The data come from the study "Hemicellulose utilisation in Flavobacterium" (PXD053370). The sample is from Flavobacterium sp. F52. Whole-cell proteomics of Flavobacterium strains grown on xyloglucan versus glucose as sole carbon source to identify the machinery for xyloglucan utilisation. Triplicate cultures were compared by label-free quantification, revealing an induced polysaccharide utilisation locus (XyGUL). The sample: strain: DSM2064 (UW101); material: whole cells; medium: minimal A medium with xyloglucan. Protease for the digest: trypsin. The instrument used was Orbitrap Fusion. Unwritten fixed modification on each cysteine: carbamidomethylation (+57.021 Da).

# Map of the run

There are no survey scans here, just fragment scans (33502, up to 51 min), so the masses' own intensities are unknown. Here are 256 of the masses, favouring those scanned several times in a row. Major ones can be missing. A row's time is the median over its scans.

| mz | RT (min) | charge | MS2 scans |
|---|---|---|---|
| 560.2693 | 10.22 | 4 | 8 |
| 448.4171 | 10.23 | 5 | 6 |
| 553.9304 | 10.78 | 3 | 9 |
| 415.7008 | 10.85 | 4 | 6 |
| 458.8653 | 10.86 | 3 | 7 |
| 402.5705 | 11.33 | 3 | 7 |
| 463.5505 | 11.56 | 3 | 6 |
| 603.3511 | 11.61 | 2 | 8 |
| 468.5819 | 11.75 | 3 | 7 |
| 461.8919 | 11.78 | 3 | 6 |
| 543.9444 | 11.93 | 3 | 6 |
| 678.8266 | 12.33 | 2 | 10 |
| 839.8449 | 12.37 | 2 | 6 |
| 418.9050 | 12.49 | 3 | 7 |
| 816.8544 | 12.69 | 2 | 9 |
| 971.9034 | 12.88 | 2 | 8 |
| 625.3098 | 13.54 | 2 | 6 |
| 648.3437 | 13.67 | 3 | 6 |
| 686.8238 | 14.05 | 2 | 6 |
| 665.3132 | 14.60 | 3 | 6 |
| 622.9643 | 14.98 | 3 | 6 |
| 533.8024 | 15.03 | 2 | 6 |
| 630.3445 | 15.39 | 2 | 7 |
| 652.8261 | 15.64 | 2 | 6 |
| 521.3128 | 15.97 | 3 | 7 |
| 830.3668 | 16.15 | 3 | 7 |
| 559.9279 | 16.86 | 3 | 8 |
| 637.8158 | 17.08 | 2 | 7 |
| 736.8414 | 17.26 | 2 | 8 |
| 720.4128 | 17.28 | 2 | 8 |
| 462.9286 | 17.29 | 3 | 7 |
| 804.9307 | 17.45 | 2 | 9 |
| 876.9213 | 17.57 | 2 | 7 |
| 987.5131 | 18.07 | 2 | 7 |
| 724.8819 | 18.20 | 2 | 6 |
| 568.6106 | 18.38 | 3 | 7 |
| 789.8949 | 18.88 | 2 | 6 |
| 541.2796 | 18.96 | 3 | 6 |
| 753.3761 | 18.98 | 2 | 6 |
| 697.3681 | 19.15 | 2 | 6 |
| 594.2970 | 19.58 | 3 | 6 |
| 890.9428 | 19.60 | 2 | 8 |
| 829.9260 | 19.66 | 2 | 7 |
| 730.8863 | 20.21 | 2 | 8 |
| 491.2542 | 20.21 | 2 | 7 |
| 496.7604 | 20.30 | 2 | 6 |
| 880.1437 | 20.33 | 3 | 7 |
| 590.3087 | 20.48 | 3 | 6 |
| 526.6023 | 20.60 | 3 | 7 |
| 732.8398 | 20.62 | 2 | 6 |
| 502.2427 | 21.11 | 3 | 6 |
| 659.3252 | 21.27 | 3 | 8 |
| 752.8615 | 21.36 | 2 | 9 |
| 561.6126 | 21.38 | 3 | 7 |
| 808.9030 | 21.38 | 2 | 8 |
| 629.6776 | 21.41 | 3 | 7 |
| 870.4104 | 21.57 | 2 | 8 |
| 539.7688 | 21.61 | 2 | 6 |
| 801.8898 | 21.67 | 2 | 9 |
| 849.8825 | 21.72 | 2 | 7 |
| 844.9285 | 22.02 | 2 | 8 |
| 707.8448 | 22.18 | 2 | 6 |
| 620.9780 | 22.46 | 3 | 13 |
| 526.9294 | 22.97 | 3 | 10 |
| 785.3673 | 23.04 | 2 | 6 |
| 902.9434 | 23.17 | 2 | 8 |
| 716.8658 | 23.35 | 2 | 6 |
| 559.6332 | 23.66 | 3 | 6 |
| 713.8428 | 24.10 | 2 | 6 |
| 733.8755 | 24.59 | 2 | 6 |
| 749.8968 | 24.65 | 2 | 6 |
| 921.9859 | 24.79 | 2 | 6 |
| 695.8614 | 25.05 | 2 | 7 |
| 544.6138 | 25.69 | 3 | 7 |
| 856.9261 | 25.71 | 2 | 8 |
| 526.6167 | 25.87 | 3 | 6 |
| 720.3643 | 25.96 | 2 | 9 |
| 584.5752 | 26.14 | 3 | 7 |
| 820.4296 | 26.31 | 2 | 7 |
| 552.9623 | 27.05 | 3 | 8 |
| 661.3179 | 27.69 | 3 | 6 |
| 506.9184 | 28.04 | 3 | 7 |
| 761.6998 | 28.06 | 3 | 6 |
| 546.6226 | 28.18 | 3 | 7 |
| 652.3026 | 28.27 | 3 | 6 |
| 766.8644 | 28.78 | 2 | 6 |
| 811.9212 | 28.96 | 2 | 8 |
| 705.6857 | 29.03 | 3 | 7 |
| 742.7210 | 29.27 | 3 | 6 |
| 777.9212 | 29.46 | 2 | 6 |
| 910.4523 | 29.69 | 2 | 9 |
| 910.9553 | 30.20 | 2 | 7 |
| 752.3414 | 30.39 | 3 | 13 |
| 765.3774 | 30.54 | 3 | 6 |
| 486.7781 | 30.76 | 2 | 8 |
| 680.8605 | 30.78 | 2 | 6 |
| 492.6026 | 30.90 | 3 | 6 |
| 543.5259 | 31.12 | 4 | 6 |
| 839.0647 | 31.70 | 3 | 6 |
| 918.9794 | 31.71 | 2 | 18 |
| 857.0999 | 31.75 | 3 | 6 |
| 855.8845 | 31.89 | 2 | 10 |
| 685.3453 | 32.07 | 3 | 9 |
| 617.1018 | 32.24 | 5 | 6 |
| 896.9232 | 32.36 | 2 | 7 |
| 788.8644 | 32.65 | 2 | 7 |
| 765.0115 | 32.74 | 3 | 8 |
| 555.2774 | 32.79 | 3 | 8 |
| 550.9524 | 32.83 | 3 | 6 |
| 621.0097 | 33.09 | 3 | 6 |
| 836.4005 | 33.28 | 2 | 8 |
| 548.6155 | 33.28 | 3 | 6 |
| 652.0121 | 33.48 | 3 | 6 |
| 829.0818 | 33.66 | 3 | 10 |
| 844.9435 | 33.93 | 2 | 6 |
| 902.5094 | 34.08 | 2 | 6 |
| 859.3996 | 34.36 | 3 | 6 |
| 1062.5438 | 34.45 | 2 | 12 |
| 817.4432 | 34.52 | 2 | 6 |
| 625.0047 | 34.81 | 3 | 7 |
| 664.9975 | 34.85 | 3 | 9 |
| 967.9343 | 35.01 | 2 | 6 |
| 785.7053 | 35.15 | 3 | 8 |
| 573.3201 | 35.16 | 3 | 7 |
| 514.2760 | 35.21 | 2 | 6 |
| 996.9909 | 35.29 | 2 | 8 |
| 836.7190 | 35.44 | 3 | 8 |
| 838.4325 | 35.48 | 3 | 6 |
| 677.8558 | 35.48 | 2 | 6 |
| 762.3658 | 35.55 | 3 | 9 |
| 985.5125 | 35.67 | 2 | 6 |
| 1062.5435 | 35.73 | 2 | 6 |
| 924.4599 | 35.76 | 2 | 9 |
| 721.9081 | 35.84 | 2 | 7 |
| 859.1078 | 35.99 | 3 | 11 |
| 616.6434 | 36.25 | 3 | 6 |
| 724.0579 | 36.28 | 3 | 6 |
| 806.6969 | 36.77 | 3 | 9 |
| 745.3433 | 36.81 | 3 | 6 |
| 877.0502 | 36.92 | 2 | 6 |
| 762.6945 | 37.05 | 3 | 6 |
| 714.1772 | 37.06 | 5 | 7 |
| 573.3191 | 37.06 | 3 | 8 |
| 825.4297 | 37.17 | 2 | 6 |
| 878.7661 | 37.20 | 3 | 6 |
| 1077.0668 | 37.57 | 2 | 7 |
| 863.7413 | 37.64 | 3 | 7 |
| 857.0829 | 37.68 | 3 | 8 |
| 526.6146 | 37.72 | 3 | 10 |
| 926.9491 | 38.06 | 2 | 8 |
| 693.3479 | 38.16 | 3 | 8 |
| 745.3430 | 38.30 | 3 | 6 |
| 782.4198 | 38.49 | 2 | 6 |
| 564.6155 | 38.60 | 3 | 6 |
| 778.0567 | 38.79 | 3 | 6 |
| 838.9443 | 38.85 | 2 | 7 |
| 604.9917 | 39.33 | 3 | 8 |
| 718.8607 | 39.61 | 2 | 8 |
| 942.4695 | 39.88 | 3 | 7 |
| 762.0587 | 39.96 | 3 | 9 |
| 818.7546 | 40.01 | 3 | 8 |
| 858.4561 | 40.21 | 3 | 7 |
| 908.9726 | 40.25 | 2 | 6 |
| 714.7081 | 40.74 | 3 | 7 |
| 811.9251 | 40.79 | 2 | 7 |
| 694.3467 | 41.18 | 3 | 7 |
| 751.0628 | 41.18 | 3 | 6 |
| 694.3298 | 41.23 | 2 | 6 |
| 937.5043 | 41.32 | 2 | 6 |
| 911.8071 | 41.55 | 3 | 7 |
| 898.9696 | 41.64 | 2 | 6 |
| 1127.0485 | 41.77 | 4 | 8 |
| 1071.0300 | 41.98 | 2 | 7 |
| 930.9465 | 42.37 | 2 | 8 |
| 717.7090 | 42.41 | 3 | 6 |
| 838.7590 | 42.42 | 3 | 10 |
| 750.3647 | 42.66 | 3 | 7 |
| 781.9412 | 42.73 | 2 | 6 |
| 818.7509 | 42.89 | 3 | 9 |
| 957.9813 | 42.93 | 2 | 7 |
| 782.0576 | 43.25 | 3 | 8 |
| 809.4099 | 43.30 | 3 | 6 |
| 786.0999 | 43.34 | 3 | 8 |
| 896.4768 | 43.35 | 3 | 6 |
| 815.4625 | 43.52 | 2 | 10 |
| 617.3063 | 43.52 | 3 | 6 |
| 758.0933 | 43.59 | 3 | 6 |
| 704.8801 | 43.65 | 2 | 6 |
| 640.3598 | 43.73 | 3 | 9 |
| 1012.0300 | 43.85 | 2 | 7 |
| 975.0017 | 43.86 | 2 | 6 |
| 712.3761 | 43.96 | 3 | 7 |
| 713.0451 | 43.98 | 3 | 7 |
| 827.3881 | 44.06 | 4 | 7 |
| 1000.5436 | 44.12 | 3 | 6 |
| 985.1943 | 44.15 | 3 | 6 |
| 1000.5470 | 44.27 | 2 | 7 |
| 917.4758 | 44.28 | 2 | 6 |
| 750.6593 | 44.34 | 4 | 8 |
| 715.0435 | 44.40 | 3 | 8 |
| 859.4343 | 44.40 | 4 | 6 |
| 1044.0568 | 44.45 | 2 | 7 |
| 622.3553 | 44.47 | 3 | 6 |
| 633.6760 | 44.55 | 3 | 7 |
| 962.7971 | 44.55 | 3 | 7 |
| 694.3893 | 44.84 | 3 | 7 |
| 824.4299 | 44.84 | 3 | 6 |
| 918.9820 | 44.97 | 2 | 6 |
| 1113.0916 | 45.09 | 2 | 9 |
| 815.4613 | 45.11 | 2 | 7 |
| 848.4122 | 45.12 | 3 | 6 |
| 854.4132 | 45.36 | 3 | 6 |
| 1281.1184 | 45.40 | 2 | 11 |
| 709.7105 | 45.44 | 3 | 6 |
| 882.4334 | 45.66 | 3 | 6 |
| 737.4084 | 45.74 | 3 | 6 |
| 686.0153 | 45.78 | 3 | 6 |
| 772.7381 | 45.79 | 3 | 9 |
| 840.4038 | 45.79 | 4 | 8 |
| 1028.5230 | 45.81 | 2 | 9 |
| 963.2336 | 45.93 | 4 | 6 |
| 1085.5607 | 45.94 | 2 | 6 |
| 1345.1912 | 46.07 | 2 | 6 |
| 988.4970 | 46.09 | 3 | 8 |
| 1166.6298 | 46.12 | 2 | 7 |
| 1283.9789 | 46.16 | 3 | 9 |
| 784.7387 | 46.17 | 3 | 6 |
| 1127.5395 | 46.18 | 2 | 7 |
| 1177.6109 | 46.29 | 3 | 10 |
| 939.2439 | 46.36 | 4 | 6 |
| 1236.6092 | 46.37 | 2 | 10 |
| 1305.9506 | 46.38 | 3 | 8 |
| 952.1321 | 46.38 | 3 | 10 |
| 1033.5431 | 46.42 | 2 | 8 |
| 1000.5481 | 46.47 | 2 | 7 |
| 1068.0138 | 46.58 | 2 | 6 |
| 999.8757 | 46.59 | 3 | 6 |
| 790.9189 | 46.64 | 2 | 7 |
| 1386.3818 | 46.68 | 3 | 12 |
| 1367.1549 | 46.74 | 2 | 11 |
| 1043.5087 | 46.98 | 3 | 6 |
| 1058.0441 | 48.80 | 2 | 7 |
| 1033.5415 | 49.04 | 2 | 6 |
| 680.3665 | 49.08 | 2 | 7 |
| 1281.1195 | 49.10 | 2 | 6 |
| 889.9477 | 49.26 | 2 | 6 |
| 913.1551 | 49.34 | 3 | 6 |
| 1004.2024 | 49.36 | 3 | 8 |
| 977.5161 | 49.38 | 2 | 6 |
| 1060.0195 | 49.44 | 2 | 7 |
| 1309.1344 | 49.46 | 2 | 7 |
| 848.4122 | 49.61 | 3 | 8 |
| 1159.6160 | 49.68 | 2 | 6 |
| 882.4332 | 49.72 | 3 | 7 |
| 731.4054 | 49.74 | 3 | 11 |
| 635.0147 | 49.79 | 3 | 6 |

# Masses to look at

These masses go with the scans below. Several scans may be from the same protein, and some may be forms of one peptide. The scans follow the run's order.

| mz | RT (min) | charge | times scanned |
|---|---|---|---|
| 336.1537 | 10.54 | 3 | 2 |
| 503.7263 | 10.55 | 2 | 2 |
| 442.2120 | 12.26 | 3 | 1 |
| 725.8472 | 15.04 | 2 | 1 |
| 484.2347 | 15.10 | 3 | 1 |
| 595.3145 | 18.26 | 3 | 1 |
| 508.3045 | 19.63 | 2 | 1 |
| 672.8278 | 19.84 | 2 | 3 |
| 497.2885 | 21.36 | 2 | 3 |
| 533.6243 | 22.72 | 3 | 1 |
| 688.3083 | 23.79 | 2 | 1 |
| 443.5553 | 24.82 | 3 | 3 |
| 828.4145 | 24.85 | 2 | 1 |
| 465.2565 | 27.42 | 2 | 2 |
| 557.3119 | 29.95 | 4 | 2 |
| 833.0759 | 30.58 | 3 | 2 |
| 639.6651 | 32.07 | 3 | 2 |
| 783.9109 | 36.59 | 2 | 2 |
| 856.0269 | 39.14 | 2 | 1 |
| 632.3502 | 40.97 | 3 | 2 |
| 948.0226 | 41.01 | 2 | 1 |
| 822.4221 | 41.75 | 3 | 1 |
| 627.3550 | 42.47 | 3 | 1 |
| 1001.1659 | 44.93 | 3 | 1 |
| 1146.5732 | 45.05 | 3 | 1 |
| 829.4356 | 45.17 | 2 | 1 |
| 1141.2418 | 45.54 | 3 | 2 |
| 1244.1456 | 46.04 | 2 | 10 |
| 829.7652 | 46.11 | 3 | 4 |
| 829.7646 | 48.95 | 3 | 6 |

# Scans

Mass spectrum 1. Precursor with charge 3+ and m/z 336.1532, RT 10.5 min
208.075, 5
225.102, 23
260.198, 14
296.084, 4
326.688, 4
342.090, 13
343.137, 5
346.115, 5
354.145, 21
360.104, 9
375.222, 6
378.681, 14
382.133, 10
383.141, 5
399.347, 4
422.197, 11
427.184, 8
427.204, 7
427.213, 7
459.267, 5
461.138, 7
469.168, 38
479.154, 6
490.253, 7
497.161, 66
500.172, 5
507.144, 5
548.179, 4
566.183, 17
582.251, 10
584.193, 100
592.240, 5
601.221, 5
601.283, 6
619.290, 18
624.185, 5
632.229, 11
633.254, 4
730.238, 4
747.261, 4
Candidate sequences: {"YSHEDDIK": "high"}
Annotation: 619.29 (y5), 260.20 (y2), 378.68 (y6^2), 422.20 (y7^2), 632.23 (b5), 490.25 (y4), 601.28 (y5-H2O), 375.22 (y3), 747.26 (b6)

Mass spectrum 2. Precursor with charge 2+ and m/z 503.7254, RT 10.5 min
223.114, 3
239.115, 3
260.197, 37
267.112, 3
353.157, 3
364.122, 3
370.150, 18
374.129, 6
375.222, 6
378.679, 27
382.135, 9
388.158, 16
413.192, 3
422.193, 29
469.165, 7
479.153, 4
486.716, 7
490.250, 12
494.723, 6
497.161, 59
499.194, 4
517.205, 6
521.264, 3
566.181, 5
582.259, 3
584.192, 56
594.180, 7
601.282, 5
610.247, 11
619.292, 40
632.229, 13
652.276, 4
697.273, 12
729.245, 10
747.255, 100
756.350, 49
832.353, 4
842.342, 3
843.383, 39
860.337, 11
The same neutral mass as scan 1, at another charge and at about the same time. The peaks in common include scan 1's b5, b6, y2, y3, y4, y5, y6^2 and y7^2.
Candidate sequences: {"YSHEDDIK": "high"}
Annotation: 747.26 (b6), 497.16 (int(HEDD)), 756.35 (y6), 619.29 (y5), 843.38 (y7), 260.20 (y2), 422.19 (y7^2), 378.68 (y6^2), 370.15 (b3-H2O), 388.16 (b3), 632.23 (b5), 490.25 (y4), 860.34 (b7), 729.25 (b6-H2O), 382.14 (int(HED)), 469.17 (int(SHED)), 374.13 (b6^2), 517.21 (b4), 494.72 (p-H2O^2), 375.22 (y3), 601.28 (y5-H2O), 499.19 (b4-H2O), 413.19 (y7-H2O^2), 364.12 (int(HED-H2O))

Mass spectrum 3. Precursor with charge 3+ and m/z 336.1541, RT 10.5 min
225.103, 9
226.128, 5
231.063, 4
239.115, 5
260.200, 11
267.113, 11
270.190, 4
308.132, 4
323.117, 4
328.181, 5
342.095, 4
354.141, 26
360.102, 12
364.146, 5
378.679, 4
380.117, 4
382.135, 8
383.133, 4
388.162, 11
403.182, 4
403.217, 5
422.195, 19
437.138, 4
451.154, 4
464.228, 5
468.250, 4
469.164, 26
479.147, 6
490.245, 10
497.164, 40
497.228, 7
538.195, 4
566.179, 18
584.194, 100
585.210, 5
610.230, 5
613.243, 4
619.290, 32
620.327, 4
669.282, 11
Same precursor as scan 1 and at about the same time. The peaks in common include that scan's y2, y4, y5, y6^2 and y7^2.
Candidate sequences: {"YSHEDDIK": "high"}
Annotation: 619.29 (y5), 422.20 (y7^2), 260.20 (y2), 388.16 (b3), 490.25 (y4), 378.68 (y6^2)

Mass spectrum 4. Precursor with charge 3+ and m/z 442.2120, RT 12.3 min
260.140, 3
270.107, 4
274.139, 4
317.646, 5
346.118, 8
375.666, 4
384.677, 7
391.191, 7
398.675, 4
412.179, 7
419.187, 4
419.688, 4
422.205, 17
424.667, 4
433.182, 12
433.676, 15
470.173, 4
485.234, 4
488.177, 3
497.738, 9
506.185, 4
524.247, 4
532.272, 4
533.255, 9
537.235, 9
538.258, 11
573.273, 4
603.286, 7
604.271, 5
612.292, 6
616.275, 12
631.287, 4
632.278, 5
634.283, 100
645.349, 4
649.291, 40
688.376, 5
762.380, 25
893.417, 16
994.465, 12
Candidate sequences: {"TGTATMKPDGSMK": "high"}
Annotation: 634.28 (y6), 762.38 (y7), 422.21 (y4), 893.42 (y8), 616.28 (y6-H2O), 994.47 (y9), 497.74 (y9^2), 533.26 (y10^2), 537.24 (y5), 603.29 (y12-H2O^2), 612.29 (y12^2), 317.65 (y6^2), 524.25 (b11^2), 274.14 (int(TAT)), 270.11 (int(PDG)), 488.18 (int(PDGSM)), 260.14 (y2-H2O)

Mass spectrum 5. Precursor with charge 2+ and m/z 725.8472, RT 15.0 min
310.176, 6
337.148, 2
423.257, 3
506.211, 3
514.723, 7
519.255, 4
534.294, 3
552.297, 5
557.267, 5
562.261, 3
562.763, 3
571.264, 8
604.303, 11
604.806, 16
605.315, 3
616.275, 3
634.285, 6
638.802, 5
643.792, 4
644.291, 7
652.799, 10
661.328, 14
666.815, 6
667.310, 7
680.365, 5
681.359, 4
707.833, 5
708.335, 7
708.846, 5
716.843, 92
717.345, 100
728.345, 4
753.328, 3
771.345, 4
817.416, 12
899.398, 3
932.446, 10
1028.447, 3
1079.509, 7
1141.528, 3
Candidate sequences: {"ENKFDHQELYK": "high"}
Annotation: 717.35 (p-NH3^2), 716.84 (p-H2O^2), 604.81 (y9^2+i), 661.33 (y10^2), 817.42 (y6), 604.30 (y9^2), 652.80 (b10^2), 932.45 (y7), 571.26 (b9^2), 644.29 (b10-NH3^2), 514.72 (b8^2), 1079.51 (y8), 310.18 (y2), 634.29 (b5), 552.30 (y4), 680.37 (y5), 643.79 (b10-H2O^2), 519.26 (b4), 771.35 (b6), 753.33 (b6-H2O), 616.28 (b5-H2O), 899.40 (b7), 562.76 (b9-NH3^2), 562.26 (b9-H2O^2), 506.21 (b8-NH3^2), 1028.45 (b8), 1141.53 (b9), 423.26 (y3), 534.29 (y4-H2O)

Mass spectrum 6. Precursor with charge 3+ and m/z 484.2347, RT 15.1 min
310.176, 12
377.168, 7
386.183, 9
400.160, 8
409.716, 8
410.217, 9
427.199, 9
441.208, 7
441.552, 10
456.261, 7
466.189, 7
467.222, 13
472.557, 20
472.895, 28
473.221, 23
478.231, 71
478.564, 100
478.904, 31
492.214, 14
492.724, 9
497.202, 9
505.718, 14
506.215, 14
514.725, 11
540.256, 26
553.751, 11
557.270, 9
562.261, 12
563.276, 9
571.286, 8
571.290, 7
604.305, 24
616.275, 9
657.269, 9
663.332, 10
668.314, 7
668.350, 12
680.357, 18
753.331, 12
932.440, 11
Same neutral mass as scan 5, at another charge and at about the same time. Recurring here: scan 5's b8^2, y2, y5, y7 and y9^2.
Candidate sequences: {"ENKFDHQELYK": "high"}
Annotation: 478.56 (p-NH3^3), 478.23 (p-H2O^3), 540.26 (y8^2), 604.31 (y9^2), 680.36 (y5), 505.72 (b8-H2O^2), 506.22 (b8-NH3^2), 753.33 (b6-H2O), 310.18 (y2), 562.26 (b9-H2O^2), 514.73 (b8^2), 932.44 (y7), 663.33 (y5-NH3), 616.28 (b5-H2O), 400.16 (int(FDH)), 377.17 (b6-H2O^2)

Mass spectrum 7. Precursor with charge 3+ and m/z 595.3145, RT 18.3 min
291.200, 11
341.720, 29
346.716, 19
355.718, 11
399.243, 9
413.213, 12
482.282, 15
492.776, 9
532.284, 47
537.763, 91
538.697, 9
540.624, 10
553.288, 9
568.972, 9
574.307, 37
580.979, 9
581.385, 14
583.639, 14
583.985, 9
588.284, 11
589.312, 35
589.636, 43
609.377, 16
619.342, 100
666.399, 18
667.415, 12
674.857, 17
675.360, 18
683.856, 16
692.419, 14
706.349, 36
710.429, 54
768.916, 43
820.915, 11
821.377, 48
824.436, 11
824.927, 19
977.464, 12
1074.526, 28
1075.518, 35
Candidate sequences: {"RKNPLTPGVDSSPYPR": "fairly high"}
Annotation: 537.76 (y10^2), 710.43 (b6), 821.38 (y7), 532.28 (y4), 589.64 (p-NH3^3), 574.31 (b11-H2O^2), 706.35 (y6), 589.31 (p-H2O^3), 1074.53 (y10), 346.72 (b6-H2O^2), 675.36 (b13^2), 609.38 (b5), 482.28 (b9^2), 692.42 (b6-H2O), 581.39 (a5), 977.46 (y9), 355.72 (b6^2), 588.28 (y11^2), 399.24 (b3)

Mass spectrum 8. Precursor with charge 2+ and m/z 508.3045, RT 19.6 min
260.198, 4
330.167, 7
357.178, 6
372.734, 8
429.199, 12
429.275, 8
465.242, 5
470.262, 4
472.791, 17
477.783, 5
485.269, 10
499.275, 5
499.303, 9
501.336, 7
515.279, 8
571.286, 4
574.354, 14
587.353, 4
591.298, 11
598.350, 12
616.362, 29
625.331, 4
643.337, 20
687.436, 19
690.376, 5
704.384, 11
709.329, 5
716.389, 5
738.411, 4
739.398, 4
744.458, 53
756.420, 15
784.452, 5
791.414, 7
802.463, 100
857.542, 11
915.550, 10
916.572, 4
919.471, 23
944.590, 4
Candidate sequences: {"ASIKDQLLK": "fairly high"}
Annotation: 744.46 (y6), 616.36 (y5), 643.34 (b6), 472.79 (y8^2), 756.42 (b7), 598.35 (y5-H2O), 857.54 (y7), 485.27 (int(IKDQ)), 499.30 (p-H2O^2), 372.73 (y6^2), 515.28 (b5), 429.28 (y7^2), 501.34 (y4), 357.18 (int(DQL)), 738.41 (b7-H2O), 470.26 (int(DQLL)), 625.33 (b6-H2O), 739.40 (b7-NH3), 260.20 (y2)
Probably co-isolated: TLDLEAVKK/2 at m/z 508.80, with 330.17 (b3), 574.35 (y5), 687.44 (y6), 802.46 (y7), 915.55 (y8)

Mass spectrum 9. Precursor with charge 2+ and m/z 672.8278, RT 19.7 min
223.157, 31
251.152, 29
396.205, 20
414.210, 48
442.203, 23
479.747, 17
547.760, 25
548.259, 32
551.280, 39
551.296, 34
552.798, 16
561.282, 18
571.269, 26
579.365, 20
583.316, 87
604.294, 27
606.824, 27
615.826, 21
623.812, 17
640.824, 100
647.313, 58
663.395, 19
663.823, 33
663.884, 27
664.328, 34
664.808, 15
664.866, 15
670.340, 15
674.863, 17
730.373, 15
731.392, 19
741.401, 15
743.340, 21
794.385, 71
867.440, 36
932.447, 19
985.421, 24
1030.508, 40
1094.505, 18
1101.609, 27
Candidate sequences: {"HLYHFPVM(+15.99)ER": "high"}
Annotation: 583.32 (y5-CH4SO), 794.39 (y6), 647.31 (y5), 414.21 (b3), 1030.51 (y8-CH4SO), 551.28 (b4), 867.44 (y7-CH4SO), 664.33 (p-NH3^2), 663.82 (p-H2O^2), 548.26 (y8^2+i), 223.16 (a2), 251.15 (b2), 604.29 (y9^2), 547.76 (y8^2), 396.21 (b3-H2O), 561.28 (int(LYHF)), 1094.51 (y8)

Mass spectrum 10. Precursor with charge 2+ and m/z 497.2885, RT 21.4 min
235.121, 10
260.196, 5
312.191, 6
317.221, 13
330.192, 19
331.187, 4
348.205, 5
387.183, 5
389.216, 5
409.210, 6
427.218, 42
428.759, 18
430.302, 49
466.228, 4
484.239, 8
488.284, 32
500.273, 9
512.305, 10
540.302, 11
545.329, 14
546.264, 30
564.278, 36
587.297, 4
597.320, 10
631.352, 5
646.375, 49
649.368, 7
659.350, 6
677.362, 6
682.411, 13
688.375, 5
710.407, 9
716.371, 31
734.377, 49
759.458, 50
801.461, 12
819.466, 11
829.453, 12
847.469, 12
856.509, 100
Candidate sequences: {"HPLTDIGLK": "high"}
Source protein: Probable transaldolase (tal_1, A0AAC9GGR2, Flavobacterium anhuiense)
Annotation: 856.51 (y8), 759.46 (y7), 646.38 (y6), 734.38 (b7), 430.30 (y4), 427.22 (int(PLTD)), 564.28 (b5), 488.28 (p-H2O^2), 716.37 (b7-H2O), 546.26 (b5-H2O), 330.19 (b3-H2O), 428.76 (y8^2), 545.33 (y5), 317.22 (y3), 829.45 (b8-H2O), 847.47 (b8), 819.47 (a8), 540.30 (int(PLTDI)), 235.12 (b2), 597.32 (int(PLTDIG)), 649.37 (a6), 312.19 (int(PLT)), 659.35 (b6-H2O), 677.36 (b6), 348.21 (b3), 260.20 (y2)

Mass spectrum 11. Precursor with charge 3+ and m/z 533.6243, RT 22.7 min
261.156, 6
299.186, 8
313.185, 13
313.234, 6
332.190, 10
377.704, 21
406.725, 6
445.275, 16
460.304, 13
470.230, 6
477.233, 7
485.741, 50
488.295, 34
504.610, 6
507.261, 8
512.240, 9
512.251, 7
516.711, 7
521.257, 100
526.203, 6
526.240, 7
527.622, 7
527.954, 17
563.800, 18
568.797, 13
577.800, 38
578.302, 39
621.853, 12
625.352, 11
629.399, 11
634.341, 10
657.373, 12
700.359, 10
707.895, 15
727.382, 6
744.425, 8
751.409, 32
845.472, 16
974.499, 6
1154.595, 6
Candidate sequences: {"RAIFHETDALIANK": "high"}
Source protein: Triosephosphate isomerase (tpiA, A0ABY0LFS2, Flavobacterium anhuiense)
Annotation: 521.26 (b9^2), 485.74 (b8^2), 578.30 (b10^2+i), 577.80 (b10^2), 488.30 (b4), 377.70 (b6^2), 527.95 (p-NH3^3), 445.28 (y4), 845.47 (y8), 460.30 (a4), 313.19 (b5^2), 568.80 (b10-H2O^2), 625.35 (b5), 629.40 (y6), 634.34 (b11^2), 332.19 (y3), 744.43 (y7), 477.23 (b8-NH3^2), 512.25 (b9-H2O^2), 527.62 (p-H2O^3), 261.16 (y2), 974.50 (y9), 1154.60 (b10), 313.23 (a3)

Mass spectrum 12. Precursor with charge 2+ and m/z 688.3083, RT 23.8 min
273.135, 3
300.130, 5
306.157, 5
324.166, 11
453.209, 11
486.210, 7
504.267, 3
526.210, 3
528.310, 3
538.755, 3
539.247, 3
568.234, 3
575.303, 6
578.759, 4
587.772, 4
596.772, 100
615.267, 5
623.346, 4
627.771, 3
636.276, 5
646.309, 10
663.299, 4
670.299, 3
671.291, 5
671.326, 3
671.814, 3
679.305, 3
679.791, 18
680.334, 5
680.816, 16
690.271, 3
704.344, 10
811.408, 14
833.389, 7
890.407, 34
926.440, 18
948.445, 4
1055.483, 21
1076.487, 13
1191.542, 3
Candidate sequences: {"NANWGEEADLEK": "high"}
Annotation: 890.41 (y8), 679.79 (p-NH3^2), 1076.49 (y9), 704.34 (y6), 833.39 (y7), 486.21 (b4), 575.30 (y5), 300.13 (b3), 679.31 (p-H2O^2), 504.27 (y4)

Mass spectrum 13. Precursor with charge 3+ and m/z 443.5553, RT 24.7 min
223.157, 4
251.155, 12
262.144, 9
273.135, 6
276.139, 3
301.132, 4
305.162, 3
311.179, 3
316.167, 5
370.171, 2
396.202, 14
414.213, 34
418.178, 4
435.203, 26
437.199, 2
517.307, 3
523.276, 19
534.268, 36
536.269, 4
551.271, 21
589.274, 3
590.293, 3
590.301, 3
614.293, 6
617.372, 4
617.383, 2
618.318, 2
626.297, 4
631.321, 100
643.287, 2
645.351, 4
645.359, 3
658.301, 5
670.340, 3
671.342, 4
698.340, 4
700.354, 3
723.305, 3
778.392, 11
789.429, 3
Compared with scan 9, this peptide measures about 16.00 Da lighter. The peaks in common include scan 9's b3 and b4. Moved by the same mass: that scan's y5 to 631.32, y6 to 778.39.
Candidate sequences: {"HLYHFPVMER": "high"}
Annotation: 631.32 (y5), 534.27 (y4), 414.21 (b3), 435.20 (y3), 551.27 (b4), 523.28 (a4), 396.20 (b3-H2O), 778.39 (y6), 614.29 (y5-NH3), 316.17 (y5^2), 418.18 (y3-NH3), 698.34 (b5), 223.16 (a2), 276.14 (b4^2), 670.34 (a5)

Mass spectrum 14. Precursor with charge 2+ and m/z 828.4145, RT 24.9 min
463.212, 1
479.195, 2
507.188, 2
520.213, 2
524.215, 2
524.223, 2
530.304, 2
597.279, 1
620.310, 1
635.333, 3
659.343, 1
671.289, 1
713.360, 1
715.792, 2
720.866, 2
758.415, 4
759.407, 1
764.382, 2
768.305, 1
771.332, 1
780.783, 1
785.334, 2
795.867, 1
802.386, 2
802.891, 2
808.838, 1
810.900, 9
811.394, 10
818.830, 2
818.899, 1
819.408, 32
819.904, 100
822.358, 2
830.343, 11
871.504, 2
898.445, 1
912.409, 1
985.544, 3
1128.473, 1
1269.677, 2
Candidate sequences: {"QSGNHFNIVENQLR": "high"}
Source protein: Triosephosphate isomerase (tpiA, A0ABY0LFS2, Flavobacterium anhuiense)
Annotation: 819.90 (p-NH3^2), 819.41 (p-H2O^2), 758.42 (y6), 985.54 (y8), 635.33 (y10^2), 524.22 (b5), 785.33 (b7), 764.38 (y13^2), 530.30 (y4), 871.50 (y7), 1269.68 (y10), 720.87 (y12^2), 507.19 (b5-NH3), 659.34 (y5), 671.29 (b6), 768.31 (b7-NH3)

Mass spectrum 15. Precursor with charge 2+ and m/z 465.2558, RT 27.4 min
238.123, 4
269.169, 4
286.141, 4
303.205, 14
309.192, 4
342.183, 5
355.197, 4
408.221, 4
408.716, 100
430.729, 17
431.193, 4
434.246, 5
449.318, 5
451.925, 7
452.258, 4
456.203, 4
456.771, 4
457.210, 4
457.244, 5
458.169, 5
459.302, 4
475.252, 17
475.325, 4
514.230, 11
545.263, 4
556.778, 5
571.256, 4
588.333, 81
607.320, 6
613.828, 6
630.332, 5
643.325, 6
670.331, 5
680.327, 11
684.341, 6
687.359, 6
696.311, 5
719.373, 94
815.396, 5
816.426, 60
Candidate sequences: {"LPMIGDGVK": "fairly high"}
Source protein: Probable transaldolase (tal_1, A0AAC9GGR2, Flavobacterium anhuiense)
Annotation: 408.72 (y8^2), 719.37 (y7), 588.33 (y6), 816.43 (y8), 475.25 (y5), 303.21 (y3), 514.23 (int(PMIGD)), 684.34 (b7), 342.18 (b3), 457.24 (y5-H2O), 286.14 (int(IGD)), 571.26 (int(PMIGDG))

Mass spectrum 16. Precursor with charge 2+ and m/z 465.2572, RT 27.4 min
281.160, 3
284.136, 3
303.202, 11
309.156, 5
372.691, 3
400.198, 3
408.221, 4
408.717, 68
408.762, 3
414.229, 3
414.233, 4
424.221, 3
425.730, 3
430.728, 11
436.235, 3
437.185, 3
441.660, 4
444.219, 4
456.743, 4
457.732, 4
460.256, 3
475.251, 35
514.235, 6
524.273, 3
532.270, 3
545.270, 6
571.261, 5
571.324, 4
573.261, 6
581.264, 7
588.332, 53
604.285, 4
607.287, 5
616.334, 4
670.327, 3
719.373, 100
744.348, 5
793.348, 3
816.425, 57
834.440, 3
Same precursor as scan 15 and at about the same time. Shared peaks include that scan's y3, y5, y6, y7, y8 and y8^2.
Candidate sequences: {"LPMIGDGVK": "high"}
Source protein: Probable transaldolase (tal_1, A0AAC9GGR2, Flavobacterium anhuiense)
Annotation: 719.37 (y7), 408.72 (y8^2), 816.43 (y8), 588.33 (y6), 475.25 (y5), 303.20 (y3), 514.24 (int(PMIGD)), 456.74 (p-NH3^2), 400.20 (y8-NH3^2)

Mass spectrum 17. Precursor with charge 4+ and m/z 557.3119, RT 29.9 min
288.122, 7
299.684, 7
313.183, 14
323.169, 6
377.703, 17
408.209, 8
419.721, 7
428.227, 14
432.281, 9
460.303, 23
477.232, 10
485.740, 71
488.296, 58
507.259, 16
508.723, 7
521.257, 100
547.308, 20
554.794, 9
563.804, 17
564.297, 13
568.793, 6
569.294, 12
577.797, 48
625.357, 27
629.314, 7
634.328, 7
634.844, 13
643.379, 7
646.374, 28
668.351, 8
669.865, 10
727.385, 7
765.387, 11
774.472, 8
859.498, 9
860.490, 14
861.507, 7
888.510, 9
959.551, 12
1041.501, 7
Compared with scan 11, the neutral mass is about 627.37 Da heavier. The peaks in common include that scan's b4, b5, b5^2, b6^2, b8^2, b9^2 and b10^2. Shifted by that mass: that scan's y2 to 888.51 (y8 here), y3 to 959.55 (y9 here).
Candidate sequences: {"RAIFHETDALIANKVDTALK": "high"}
Source protein: Triosephosphate isomerase (tpiA, A0ABY0LFS2, Flavobacterium anhuiense)
Annotation: 521.26 (b9^2), 485.74 (b8^2), 488.30 (b4), 577.80 (b10^2), 646.37 (y6), 625.36 (b5), 460.30 (a4), 547.31 (y5), 377.70 (b6^2), 313.18 (b5^2), 428.23 (b7^2), 959.55 (y9), 569.29 (b10-NH3^2), 477.23 (b8-NH3^2), 669.87 (b12^2), 888.51 (y8), 432.28 (y4), 774.47 (y7), 1041.50 (b9), 568.79 (b10-H2O^2)

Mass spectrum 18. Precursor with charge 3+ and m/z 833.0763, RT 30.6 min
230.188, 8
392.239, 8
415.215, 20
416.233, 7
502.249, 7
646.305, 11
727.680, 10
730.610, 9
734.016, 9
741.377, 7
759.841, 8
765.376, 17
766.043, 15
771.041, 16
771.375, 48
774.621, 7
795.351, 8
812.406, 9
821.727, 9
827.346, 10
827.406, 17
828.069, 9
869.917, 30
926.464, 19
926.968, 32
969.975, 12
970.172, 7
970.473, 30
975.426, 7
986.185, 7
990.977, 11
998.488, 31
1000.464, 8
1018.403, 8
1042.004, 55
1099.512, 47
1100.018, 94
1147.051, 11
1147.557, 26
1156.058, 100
Candidate sequences: {"SVLDSGSIDINEQDNQGNTILHK": "fairly high"}
Annotation: 1156.06 (y21^2), 1100.02 (y20^2+i), 1042.00 (y19^2), 1099.51 (y20^2), 926.97 (y16^2+i), 998.49 (y18^2), 869.92 (y15^2), 1147.56 (y21-NH3^2), 415.22 (b4), 926.46 (y16^2), 827.41 (p-NH3^3), 771.04 (y21^3), 969.98 (y17^2), 646.31 (b7), 1147.05 (y21-H2O^2), 812.41 (y14^2), 741.38 (b8-H2O), 502.25 (b5)

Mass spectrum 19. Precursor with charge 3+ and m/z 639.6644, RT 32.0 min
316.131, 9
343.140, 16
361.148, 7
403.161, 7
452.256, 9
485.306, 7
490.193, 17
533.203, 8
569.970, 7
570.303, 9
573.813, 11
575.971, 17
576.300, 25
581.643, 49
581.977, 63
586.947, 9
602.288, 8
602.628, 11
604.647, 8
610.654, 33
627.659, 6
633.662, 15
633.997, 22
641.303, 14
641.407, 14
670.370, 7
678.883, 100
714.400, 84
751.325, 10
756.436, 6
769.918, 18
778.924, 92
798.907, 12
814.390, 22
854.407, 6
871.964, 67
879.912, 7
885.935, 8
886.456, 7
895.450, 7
Candidate sequences: {"SSWEAPLKDFDRPLQK": "high"}
Annotation: 678.88 (y11^2), 778.92 (y13^2), 714.40 (y12^2), 871.96 (y14^2), 581.98 (y14^3+i), 581.64 (y14^3), 610.65 (y15^3), 634.00 (p-NH3^3), 769.92 (y13-H2O^2), 490.19 (b4), 343.14 (b3-H2O), 633.66 (p-H2O^3), 641.41 (y5), 573.81 (y9^2), 452.26 (y7^2), 885.94 (b15^2), 361.15 (b3), 403.16 (int(SWE)), 485.31 (y4), 670.37 (y11-NH3^2), 756.44 (y6)

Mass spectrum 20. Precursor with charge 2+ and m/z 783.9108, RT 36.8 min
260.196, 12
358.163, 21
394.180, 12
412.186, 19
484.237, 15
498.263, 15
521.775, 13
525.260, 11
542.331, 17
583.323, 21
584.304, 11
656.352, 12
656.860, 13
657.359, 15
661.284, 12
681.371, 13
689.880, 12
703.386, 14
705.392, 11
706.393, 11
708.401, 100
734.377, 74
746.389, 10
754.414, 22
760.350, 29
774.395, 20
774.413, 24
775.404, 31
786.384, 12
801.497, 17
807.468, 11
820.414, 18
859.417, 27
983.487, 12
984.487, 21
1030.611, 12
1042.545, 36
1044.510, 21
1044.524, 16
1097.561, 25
Candidate sequences: {"VPGETEFVPLPEPR": "fairly high"}
Source protein: Quercetin 2,3-dioxygenase (yhhW_2, A0AAC9D667, Flavobacterium anhuiense)
Annotation: 708.40 (y6), 734.38 (y13^2), 775.40 (p-NH3^2), 760.35 (b7), 859.42 (b8), 484.24 (b5), 498.26 (y4), 661.28 (int(PGETEF)), 584.30 (y10-NH3^2), 807.47 (y7)
Probably co-isolated: CPVILYDYPANIK/2 at m/z 783.41, with 260.20 (y2), 542.33 (y5), 583.32 (b5), 705.39 (y6), 746.39 (b6), 820.41 (y7)

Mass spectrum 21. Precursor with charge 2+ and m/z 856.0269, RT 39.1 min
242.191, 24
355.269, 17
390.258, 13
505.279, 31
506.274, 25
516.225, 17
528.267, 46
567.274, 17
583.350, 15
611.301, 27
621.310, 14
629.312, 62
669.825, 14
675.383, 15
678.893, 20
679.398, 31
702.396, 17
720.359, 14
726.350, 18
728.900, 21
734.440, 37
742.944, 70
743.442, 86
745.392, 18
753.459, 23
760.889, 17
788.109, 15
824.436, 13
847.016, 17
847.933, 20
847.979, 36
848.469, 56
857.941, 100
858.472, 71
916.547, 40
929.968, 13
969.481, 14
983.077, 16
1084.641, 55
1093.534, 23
Candidate sequences: {"LLKPTGTLIVAVPNFK": "fairly high"}
Annotation: 743.44 (y14^2+i), 742.94 (y14^2), 1084.64 (y10-NH3), 734.44 (y14-NH3^2), 679.40 (y13^2+i), 505.28 (y4), 678.89 (y13^2), 355.27 (b3), 847.02 (p-H2O^2), 675.38 (y6)

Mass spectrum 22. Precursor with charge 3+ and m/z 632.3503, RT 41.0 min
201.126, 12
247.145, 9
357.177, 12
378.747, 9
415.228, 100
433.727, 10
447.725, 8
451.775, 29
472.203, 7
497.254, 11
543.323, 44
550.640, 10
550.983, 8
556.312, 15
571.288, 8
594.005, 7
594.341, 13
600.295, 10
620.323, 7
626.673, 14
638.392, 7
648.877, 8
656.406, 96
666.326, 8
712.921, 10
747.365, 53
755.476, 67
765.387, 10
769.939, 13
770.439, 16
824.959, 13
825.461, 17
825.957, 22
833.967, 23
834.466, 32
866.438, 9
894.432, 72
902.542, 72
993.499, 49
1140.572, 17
Candidate sequences: {"DIQDKFFVFVLKPGNK": "high"}
Annotation: 415.23 (y4), 656.41 (y6), 902.54 (y8), 894.43 (b7), 755.48 (y7), 747.37 (b6), 993.50 (b8), 543.32 (y5), 834.47 (y14^2+i), 451.78 (y8^2), 833.97 (y14^2), 825.96 (y14-NH3^2+i), 825.46 (y14-NH3^2), 1140.57 (b9), 770.44 (y13^2+i), 556.31 (y14^3), 626.67 (p-NH3^3), 824.96 (y14-H2O^2), 769.94 (y13^2), 594.34 (y15^3+i), 357.18 (b3), 497.25 (b8^2), 600.30 (b5), 866.44 (a7), 247.15 (int(FV)), 447.73 (b7^2), 472.20 (b4), 620.32 (b10^2), 594.01 (y15^3)

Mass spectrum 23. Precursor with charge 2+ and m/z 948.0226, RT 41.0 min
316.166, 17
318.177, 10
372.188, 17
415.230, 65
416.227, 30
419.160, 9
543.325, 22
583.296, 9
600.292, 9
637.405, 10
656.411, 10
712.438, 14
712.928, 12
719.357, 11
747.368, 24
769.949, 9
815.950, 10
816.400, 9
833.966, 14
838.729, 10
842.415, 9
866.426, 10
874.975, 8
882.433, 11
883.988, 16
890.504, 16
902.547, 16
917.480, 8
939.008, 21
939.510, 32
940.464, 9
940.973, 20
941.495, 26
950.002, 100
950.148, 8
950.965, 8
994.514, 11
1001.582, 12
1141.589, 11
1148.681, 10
Same neutral mass as scan 22, at another charge and at about the same time. Shared peaks include scan 22's b5, b6, y4, y5, y6, y8, y13^2 and y14^2.
Candidate sequences: {"DIQDKFFVFVLKPGNK": "high"}
Annotation: 415.23 (y4), 939.51 (p-NH3^2), 747.37 (b6), 543.33 (y5), 939.01 (p-H2O^2), 372.19 (int(QDK)), 902.55 (y8), 890.50 (y15^2), 712.44 (y12^2), 833.97 (y14^2), 1148.68 (y10), 656.41 (y6), 318.18 (y3), 769.95 (y13^2), 600.29 (b5), 874.98 (b15^2)

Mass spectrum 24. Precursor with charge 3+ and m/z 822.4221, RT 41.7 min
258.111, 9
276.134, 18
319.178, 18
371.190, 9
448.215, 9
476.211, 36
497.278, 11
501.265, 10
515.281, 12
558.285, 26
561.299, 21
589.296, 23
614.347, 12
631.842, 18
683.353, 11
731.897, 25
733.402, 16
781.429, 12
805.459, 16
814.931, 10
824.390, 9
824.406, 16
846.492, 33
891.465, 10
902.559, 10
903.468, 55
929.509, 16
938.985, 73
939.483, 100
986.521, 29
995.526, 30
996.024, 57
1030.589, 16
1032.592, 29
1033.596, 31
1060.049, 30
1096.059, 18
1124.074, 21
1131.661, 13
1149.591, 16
Candidate sequences: {"AFGAEIADEVSILYGGSVKPENAK": "high"}
Source protein: a variant or close relative of Triosephosphate isomerase (tpiA, A0ABY0LFS2, Flavobacterium anhuiense)
Annotation: 939.48 (y18^2+i), 938.99 (y18^2), 996.02 (y19^2+i), 903.47 (y17^2), 476.21 (b5), 1060.05 (y20^2), 995.53 (y19^2), 986.52 (y10), 558.29 (y5), 731.90 (y14^2), 589.30 (b6), 561.30 (a6), 1124.07 (y22^2), 276.13 (b3), 631.84 (y12^2), 1149.59 (y11), 929.51 (y9), 781.43 (y15^2), 371.19 (int(GAEI)), 448.22 (a5)

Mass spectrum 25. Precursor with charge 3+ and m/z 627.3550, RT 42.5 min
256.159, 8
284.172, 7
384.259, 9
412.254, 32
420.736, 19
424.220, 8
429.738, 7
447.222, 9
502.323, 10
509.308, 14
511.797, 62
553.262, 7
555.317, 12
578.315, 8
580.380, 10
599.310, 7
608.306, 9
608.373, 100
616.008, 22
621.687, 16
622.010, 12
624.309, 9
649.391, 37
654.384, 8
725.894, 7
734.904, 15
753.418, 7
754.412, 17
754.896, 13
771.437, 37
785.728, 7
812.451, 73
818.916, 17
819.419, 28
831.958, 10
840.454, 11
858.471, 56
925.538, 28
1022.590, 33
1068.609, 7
Candidate sequences: {"KSPVPVYSPLYFIEIK": "high"}
Source protein: Quercetin 2,3-dioxygenase (yhhW_2, A0AAC9D667, Flavobacterium anhuiense)
Annotation: 608.37 (b6), 812.45 (y6), 511.80 (y8^2), 858.47 (b8), 771.44 (b7), 649.39 (y5), 1022.59 (y8), 412.25 (b4), 925.54 (y7), 420.74 (b8-H2O^2), 754.41 (b7-NH3), 621.69 (p-NH3^3), 734.90 (y12^2), 509.31 (b5), 555.32 (y9^2), 840.45 (b8-H2O), 502.32 (y4), 580.38 (a6), 384.26 (a4), 447.22 (int(PVYS)), 424.22 (int(LYF)), 1068.61 (b10), 753.42 (b7-H2O), 429.74 (b8^2), 725.89 (y12-H2O^2), 553.26 (int(YFIE))

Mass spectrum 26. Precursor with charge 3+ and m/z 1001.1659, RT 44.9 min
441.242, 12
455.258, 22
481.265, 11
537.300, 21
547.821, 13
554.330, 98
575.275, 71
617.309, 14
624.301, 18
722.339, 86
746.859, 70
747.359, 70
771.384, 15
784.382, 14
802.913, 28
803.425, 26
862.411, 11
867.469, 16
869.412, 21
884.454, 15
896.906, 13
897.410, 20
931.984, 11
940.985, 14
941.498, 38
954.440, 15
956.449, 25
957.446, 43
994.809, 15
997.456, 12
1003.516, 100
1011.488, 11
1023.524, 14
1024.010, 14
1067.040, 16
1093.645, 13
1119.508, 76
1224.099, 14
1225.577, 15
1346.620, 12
Candidate sequences: unidentified
Part of the spectrum fits: VGALNVPQSIIDAGGDPYIYSFFPESSR/3 at m/z 1000.50, with 455.26 (b5), 554.33 (b6), 575.28 (y5), 869.41 (y7), 956.45 (y8), 1119.51 (y9)

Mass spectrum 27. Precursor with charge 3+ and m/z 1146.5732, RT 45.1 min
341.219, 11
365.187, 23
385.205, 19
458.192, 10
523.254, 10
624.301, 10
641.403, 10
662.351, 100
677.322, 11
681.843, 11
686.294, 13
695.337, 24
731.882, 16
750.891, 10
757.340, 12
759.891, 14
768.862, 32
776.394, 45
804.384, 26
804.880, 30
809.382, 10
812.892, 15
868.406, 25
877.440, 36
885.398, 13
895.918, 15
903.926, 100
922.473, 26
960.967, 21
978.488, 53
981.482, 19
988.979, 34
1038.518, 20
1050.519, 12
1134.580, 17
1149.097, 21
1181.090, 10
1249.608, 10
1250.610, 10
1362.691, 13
Candidate sequences: {"FFIDTANLQDIEEAQALGVLDGVTTNPSLM(+15.99)AK": "fairly high"}
Source protein: Probable transaldolase (tal_1, A0AAC9GGR2, Flavobacterium anhuiense)
Annotation: 662.35 (y6), 978.49 (y9), 776.39 (y7), 877.44 (y8), 922.47 (b8), 695.34 (b6), 365.19 (y3), 385.21 (int(GVLD)), 1134.58 (y11), 759.89 (y15^2), 1362.69 (y13), 1050.52 (b9), 681.84 (y13^2), 677.32 (b6-H2O), 341.22 (int(ALGV)), 523.25 (b4), 750.89 (y15-H2O^2), 809.38 (b7), 1250.61 (y12+i), 1249.61 (y12), 624.30 (b5)

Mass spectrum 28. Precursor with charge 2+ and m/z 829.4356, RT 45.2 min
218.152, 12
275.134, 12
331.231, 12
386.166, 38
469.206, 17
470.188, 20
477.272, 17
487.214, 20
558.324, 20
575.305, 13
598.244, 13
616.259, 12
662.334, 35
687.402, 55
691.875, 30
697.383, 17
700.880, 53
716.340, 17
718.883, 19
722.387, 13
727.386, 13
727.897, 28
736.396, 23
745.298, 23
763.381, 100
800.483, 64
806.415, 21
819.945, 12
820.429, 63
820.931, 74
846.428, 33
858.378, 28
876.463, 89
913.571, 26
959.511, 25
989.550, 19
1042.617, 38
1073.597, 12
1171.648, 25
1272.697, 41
Candidate sequences: {"N(+0.98)AAQTEELLNELIAK": "high"}
Source protein: Triosephosphate isomerase (tpiA, A0ABY0LFS2, Flavobacterium anhuiense)
Annotation: 820.93 (p-NH3^2), 800.48 (y7), 820.43 (p-H2O^2), 687.40 (y6), 700.88 (y12^2), 1272.70 (y11), 386.17 (b4), 1042.62 (y9), 691.88 (y12-H2O^2), 727.90 (y13-NH3^2), 858.38 (b8), 913.57 (y8), 1171.65 (y10), 745.30 (b7), 736.40 (y13^2), 487.21 (b5), 470.19 (b5-NH3), 469.21 (b5-H2O), 598.24 (b6-H2O), 727.39 (y13-H2O^2), 218.15 (y2), 616.26 (b6), 331.23 (y3)

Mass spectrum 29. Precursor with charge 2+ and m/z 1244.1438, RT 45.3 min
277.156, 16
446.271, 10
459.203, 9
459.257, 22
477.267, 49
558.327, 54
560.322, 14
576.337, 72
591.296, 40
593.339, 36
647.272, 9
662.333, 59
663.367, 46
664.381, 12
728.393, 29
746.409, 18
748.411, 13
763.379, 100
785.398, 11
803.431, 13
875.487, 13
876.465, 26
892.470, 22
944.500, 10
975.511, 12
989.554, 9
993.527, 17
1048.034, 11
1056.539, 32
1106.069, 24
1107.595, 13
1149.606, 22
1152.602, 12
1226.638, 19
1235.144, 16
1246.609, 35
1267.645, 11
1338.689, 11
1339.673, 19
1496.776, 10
Candidate sequences: {"YIVTVSTGATGVADYLLTADDITK": "high"}
Annotation: 763.38 (y7), 576.34 (b5), 662.33 (y6), 558.33 (b5-H2O), 477.27 (b4), 663.37 (b6), 591.30 (y5), 1056.54 (y21^2), 876.47 (y8), 1106.07 (y22^2), 892.47 (b9), 459.26 (b4-H2O), 1149.61 (b12), 746.41 (b7-H2O), 993.53 (b10), 277.16 (b2), 1235.14 (p-H2O^2), 803.43 (b8-H2O), 1152.60 (y10), 975.51 (b10-H2O), 1338.69 (y12), 1048.03 (y21-NH3^2), 1267.65 (y11), 989.55 (y9)

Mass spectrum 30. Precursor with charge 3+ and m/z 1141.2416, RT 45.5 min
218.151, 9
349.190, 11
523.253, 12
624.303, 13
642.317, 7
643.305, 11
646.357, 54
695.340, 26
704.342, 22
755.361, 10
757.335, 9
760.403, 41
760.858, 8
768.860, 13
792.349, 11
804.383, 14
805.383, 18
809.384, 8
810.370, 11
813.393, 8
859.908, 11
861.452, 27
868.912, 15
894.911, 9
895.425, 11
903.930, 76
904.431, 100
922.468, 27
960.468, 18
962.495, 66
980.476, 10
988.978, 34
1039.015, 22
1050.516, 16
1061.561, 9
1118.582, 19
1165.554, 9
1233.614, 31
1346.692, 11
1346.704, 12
Relative to scan 27, this peptide measures about 15.99 Da lighter. Shared peaks include that scan's b4, b5, b6, b7, b8 and b9. Moved by the same mass: scan 27's y3 to 349.19, y6 to 646.36, y7 to 760.40, y8 to 861.45, y9 to 962.50.
Candidate sequences: {"FFIDTANLQDIEEAQALGVLDGVTTNPSLMAK": "high"}
Source protein: Probable transaldolase (tal_1, A0AAC9GGR2, Flavobacterium anhuiense)
Annotation: 962.50 (y9), 646.36 (y6), 760.40 (y7), 1233.61 (y12), 861.45 (y8), 922.47 (b8), 695.34 (b6), 1118.58 (y11), 1050.52 (b9), 624.30 (b5), 1346.70 (y13), 523.25 (b4), 349.19 (y3), 792.35 (b7-NH3), 1061.56 (y10), 1165.55 (b10), 218.15 (y2), 809.38 (b7)

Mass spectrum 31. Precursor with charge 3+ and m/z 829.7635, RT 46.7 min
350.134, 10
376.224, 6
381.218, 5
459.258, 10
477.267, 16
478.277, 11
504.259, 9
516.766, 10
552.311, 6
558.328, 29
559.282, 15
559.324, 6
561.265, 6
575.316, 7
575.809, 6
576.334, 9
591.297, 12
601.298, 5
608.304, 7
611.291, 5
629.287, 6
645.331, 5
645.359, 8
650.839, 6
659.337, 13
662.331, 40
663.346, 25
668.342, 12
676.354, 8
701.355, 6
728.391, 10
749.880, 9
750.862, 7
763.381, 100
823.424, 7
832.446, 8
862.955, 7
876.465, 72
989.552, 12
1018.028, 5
The same neutral mass as scan 29, at another charge. Recurring here: that scan's b4, b5, y5, y6, y7, y8 and y9.
Candidate sequences: {"YIVTVSTGATGVADYLLTADDITK": "fairly high"}
Annotation: 763.38 (y7), 876.47 (y8), 662.33 (y6), 558.33 (b5-H2O), 477.27 (b4), 989.55 (y9), 591.30 (y5), 459.26 (b4-H2O), 350.13 (int(ADY)), 576.33 (b5), 645.36 (b6-H2O), 376.22 (b3)

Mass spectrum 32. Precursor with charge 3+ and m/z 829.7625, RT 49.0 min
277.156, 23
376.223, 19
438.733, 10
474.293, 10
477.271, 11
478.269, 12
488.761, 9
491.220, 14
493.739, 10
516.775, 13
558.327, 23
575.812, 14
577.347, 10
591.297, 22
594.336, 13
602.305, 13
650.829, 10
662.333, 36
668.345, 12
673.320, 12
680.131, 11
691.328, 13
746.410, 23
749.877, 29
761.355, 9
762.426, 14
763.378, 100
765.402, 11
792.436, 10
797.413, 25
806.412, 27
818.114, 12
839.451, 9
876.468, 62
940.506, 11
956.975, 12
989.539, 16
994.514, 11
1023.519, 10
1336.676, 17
Same precursor as scan 31, but 2 min later. Recurring here: scan 31's b3, b4, y5, y6, y7, y8 and y9.
Candidate sequences: {"YIVTVSTGATGVADYLLTADDITK": "fairly high"}
Annotation: 763.38 (y7), 876.47 (y8), 662.33 (y6), 558.33 (b5-H2O), 746.41 (b7-H2O), 277.16 (b2), 591.30 (y5), 376.22 (b3), 989.54 (y9), 477.27 (b4), 438.73 (y8^2)

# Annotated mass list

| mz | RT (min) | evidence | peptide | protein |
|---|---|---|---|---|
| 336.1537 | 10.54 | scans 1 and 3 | YSHEDDIK | - |
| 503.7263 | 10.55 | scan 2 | YSHEDDIK | - |
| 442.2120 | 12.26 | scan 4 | TGTATMKPDGSMK | - |
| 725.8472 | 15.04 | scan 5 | ENKFDHQELYK | - |
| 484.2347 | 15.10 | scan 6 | ENKFDHQELYK | - |
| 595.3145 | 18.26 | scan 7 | RKNPLTPGVDSSPYPR | - |
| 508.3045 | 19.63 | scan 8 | ASIKDQLLK | - |
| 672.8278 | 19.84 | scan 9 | HLYHFPVM(+15.99)ER | - |
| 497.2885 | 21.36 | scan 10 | HPLTDIGLK | Probable transaldolase (A0AAC9GGR2) |
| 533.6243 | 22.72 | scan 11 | RAIFHETDALIANK | tpiA |
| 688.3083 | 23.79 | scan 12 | NANWGEEADLEK | - |
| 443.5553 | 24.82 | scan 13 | HLYHFPVMER | - |
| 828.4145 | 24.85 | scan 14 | QSGNHFNIVENQLR | tpiA |
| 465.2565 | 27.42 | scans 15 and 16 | LPMIGDGVK | Probable transaldolase (A0AAC9GGR2) |
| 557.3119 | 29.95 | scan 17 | RAIFHETDALIANKVDTALK | tpiA |
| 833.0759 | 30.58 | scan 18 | SVLDSGSIDINEQDNQGNTILHK | - |
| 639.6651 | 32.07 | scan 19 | SSWEAPLKDFDRPLQK | - |
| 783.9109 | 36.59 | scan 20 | VPGETEFVPLPEPR | Quercetin 2,3-dioxygenase (A0AAC9D667) |
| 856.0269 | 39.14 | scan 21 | LLKPTGTLIVAVPNFK | - |
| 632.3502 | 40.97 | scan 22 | DIQDKFFVFVLKPGNK | - |
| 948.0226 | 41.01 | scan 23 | DIQDKFFVFVLKPGNK | - |
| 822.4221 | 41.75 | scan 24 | AFGAEIADEVSILYGGSVKPENAK | a variant or close relative of tpiA |
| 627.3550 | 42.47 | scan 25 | KSPVPVYSPLYFIEIK | Quercetin 2,3-dioxygenase (A0AAC9D667) |
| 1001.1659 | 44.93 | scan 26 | unlabelled | - |
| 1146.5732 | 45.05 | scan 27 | FFIDTANLQDIEEAQALGVLDGVTTNPSLM(+15.99)AK | Probable transaldolase (A0AAC9GGR2) |
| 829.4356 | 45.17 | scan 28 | N(+0.98)AAQTEELLNELIAK | tpiA |
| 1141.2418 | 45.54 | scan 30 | FFIDTANLQDIEEAQALGVLDGVTTNPSLMAK | Probable transaldolase (A0AAC9GGR2) |
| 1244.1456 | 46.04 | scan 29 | YIVTVSTGATGVADYLLTADDITK | - |
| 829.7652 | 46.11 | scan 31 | YIVTVSTGATGVADYLLTADDITK | - |
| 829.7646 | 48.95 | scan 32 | YIVTVSTGATGVADYLLTADDITK | - |

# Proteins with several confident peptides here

- Scans 10, 15, 16, 27 and 30: 3 peptides of Probable transaldolase (tal_1, A0AAC9GGR2, Flavobacterium anhuiense). These scans cover residues 3-34, 88-96 and 199-207 of its 218 residues.
- Scans 11, 14, 17, 24 and 28: 5 peptides of Triosephosphate isomerase (tpiA, A0ABY0LFS2, Flavobacterium anhuiense) or of its close relatives.
- Scans 20 and 25: 2 peptides of Quercetin 2,3-dioxygenase (yhhW_2, A0AAC9D667, Flavobacterium anhuiense). These scans cover residues 165-180 and 278-291 of its 293 residues.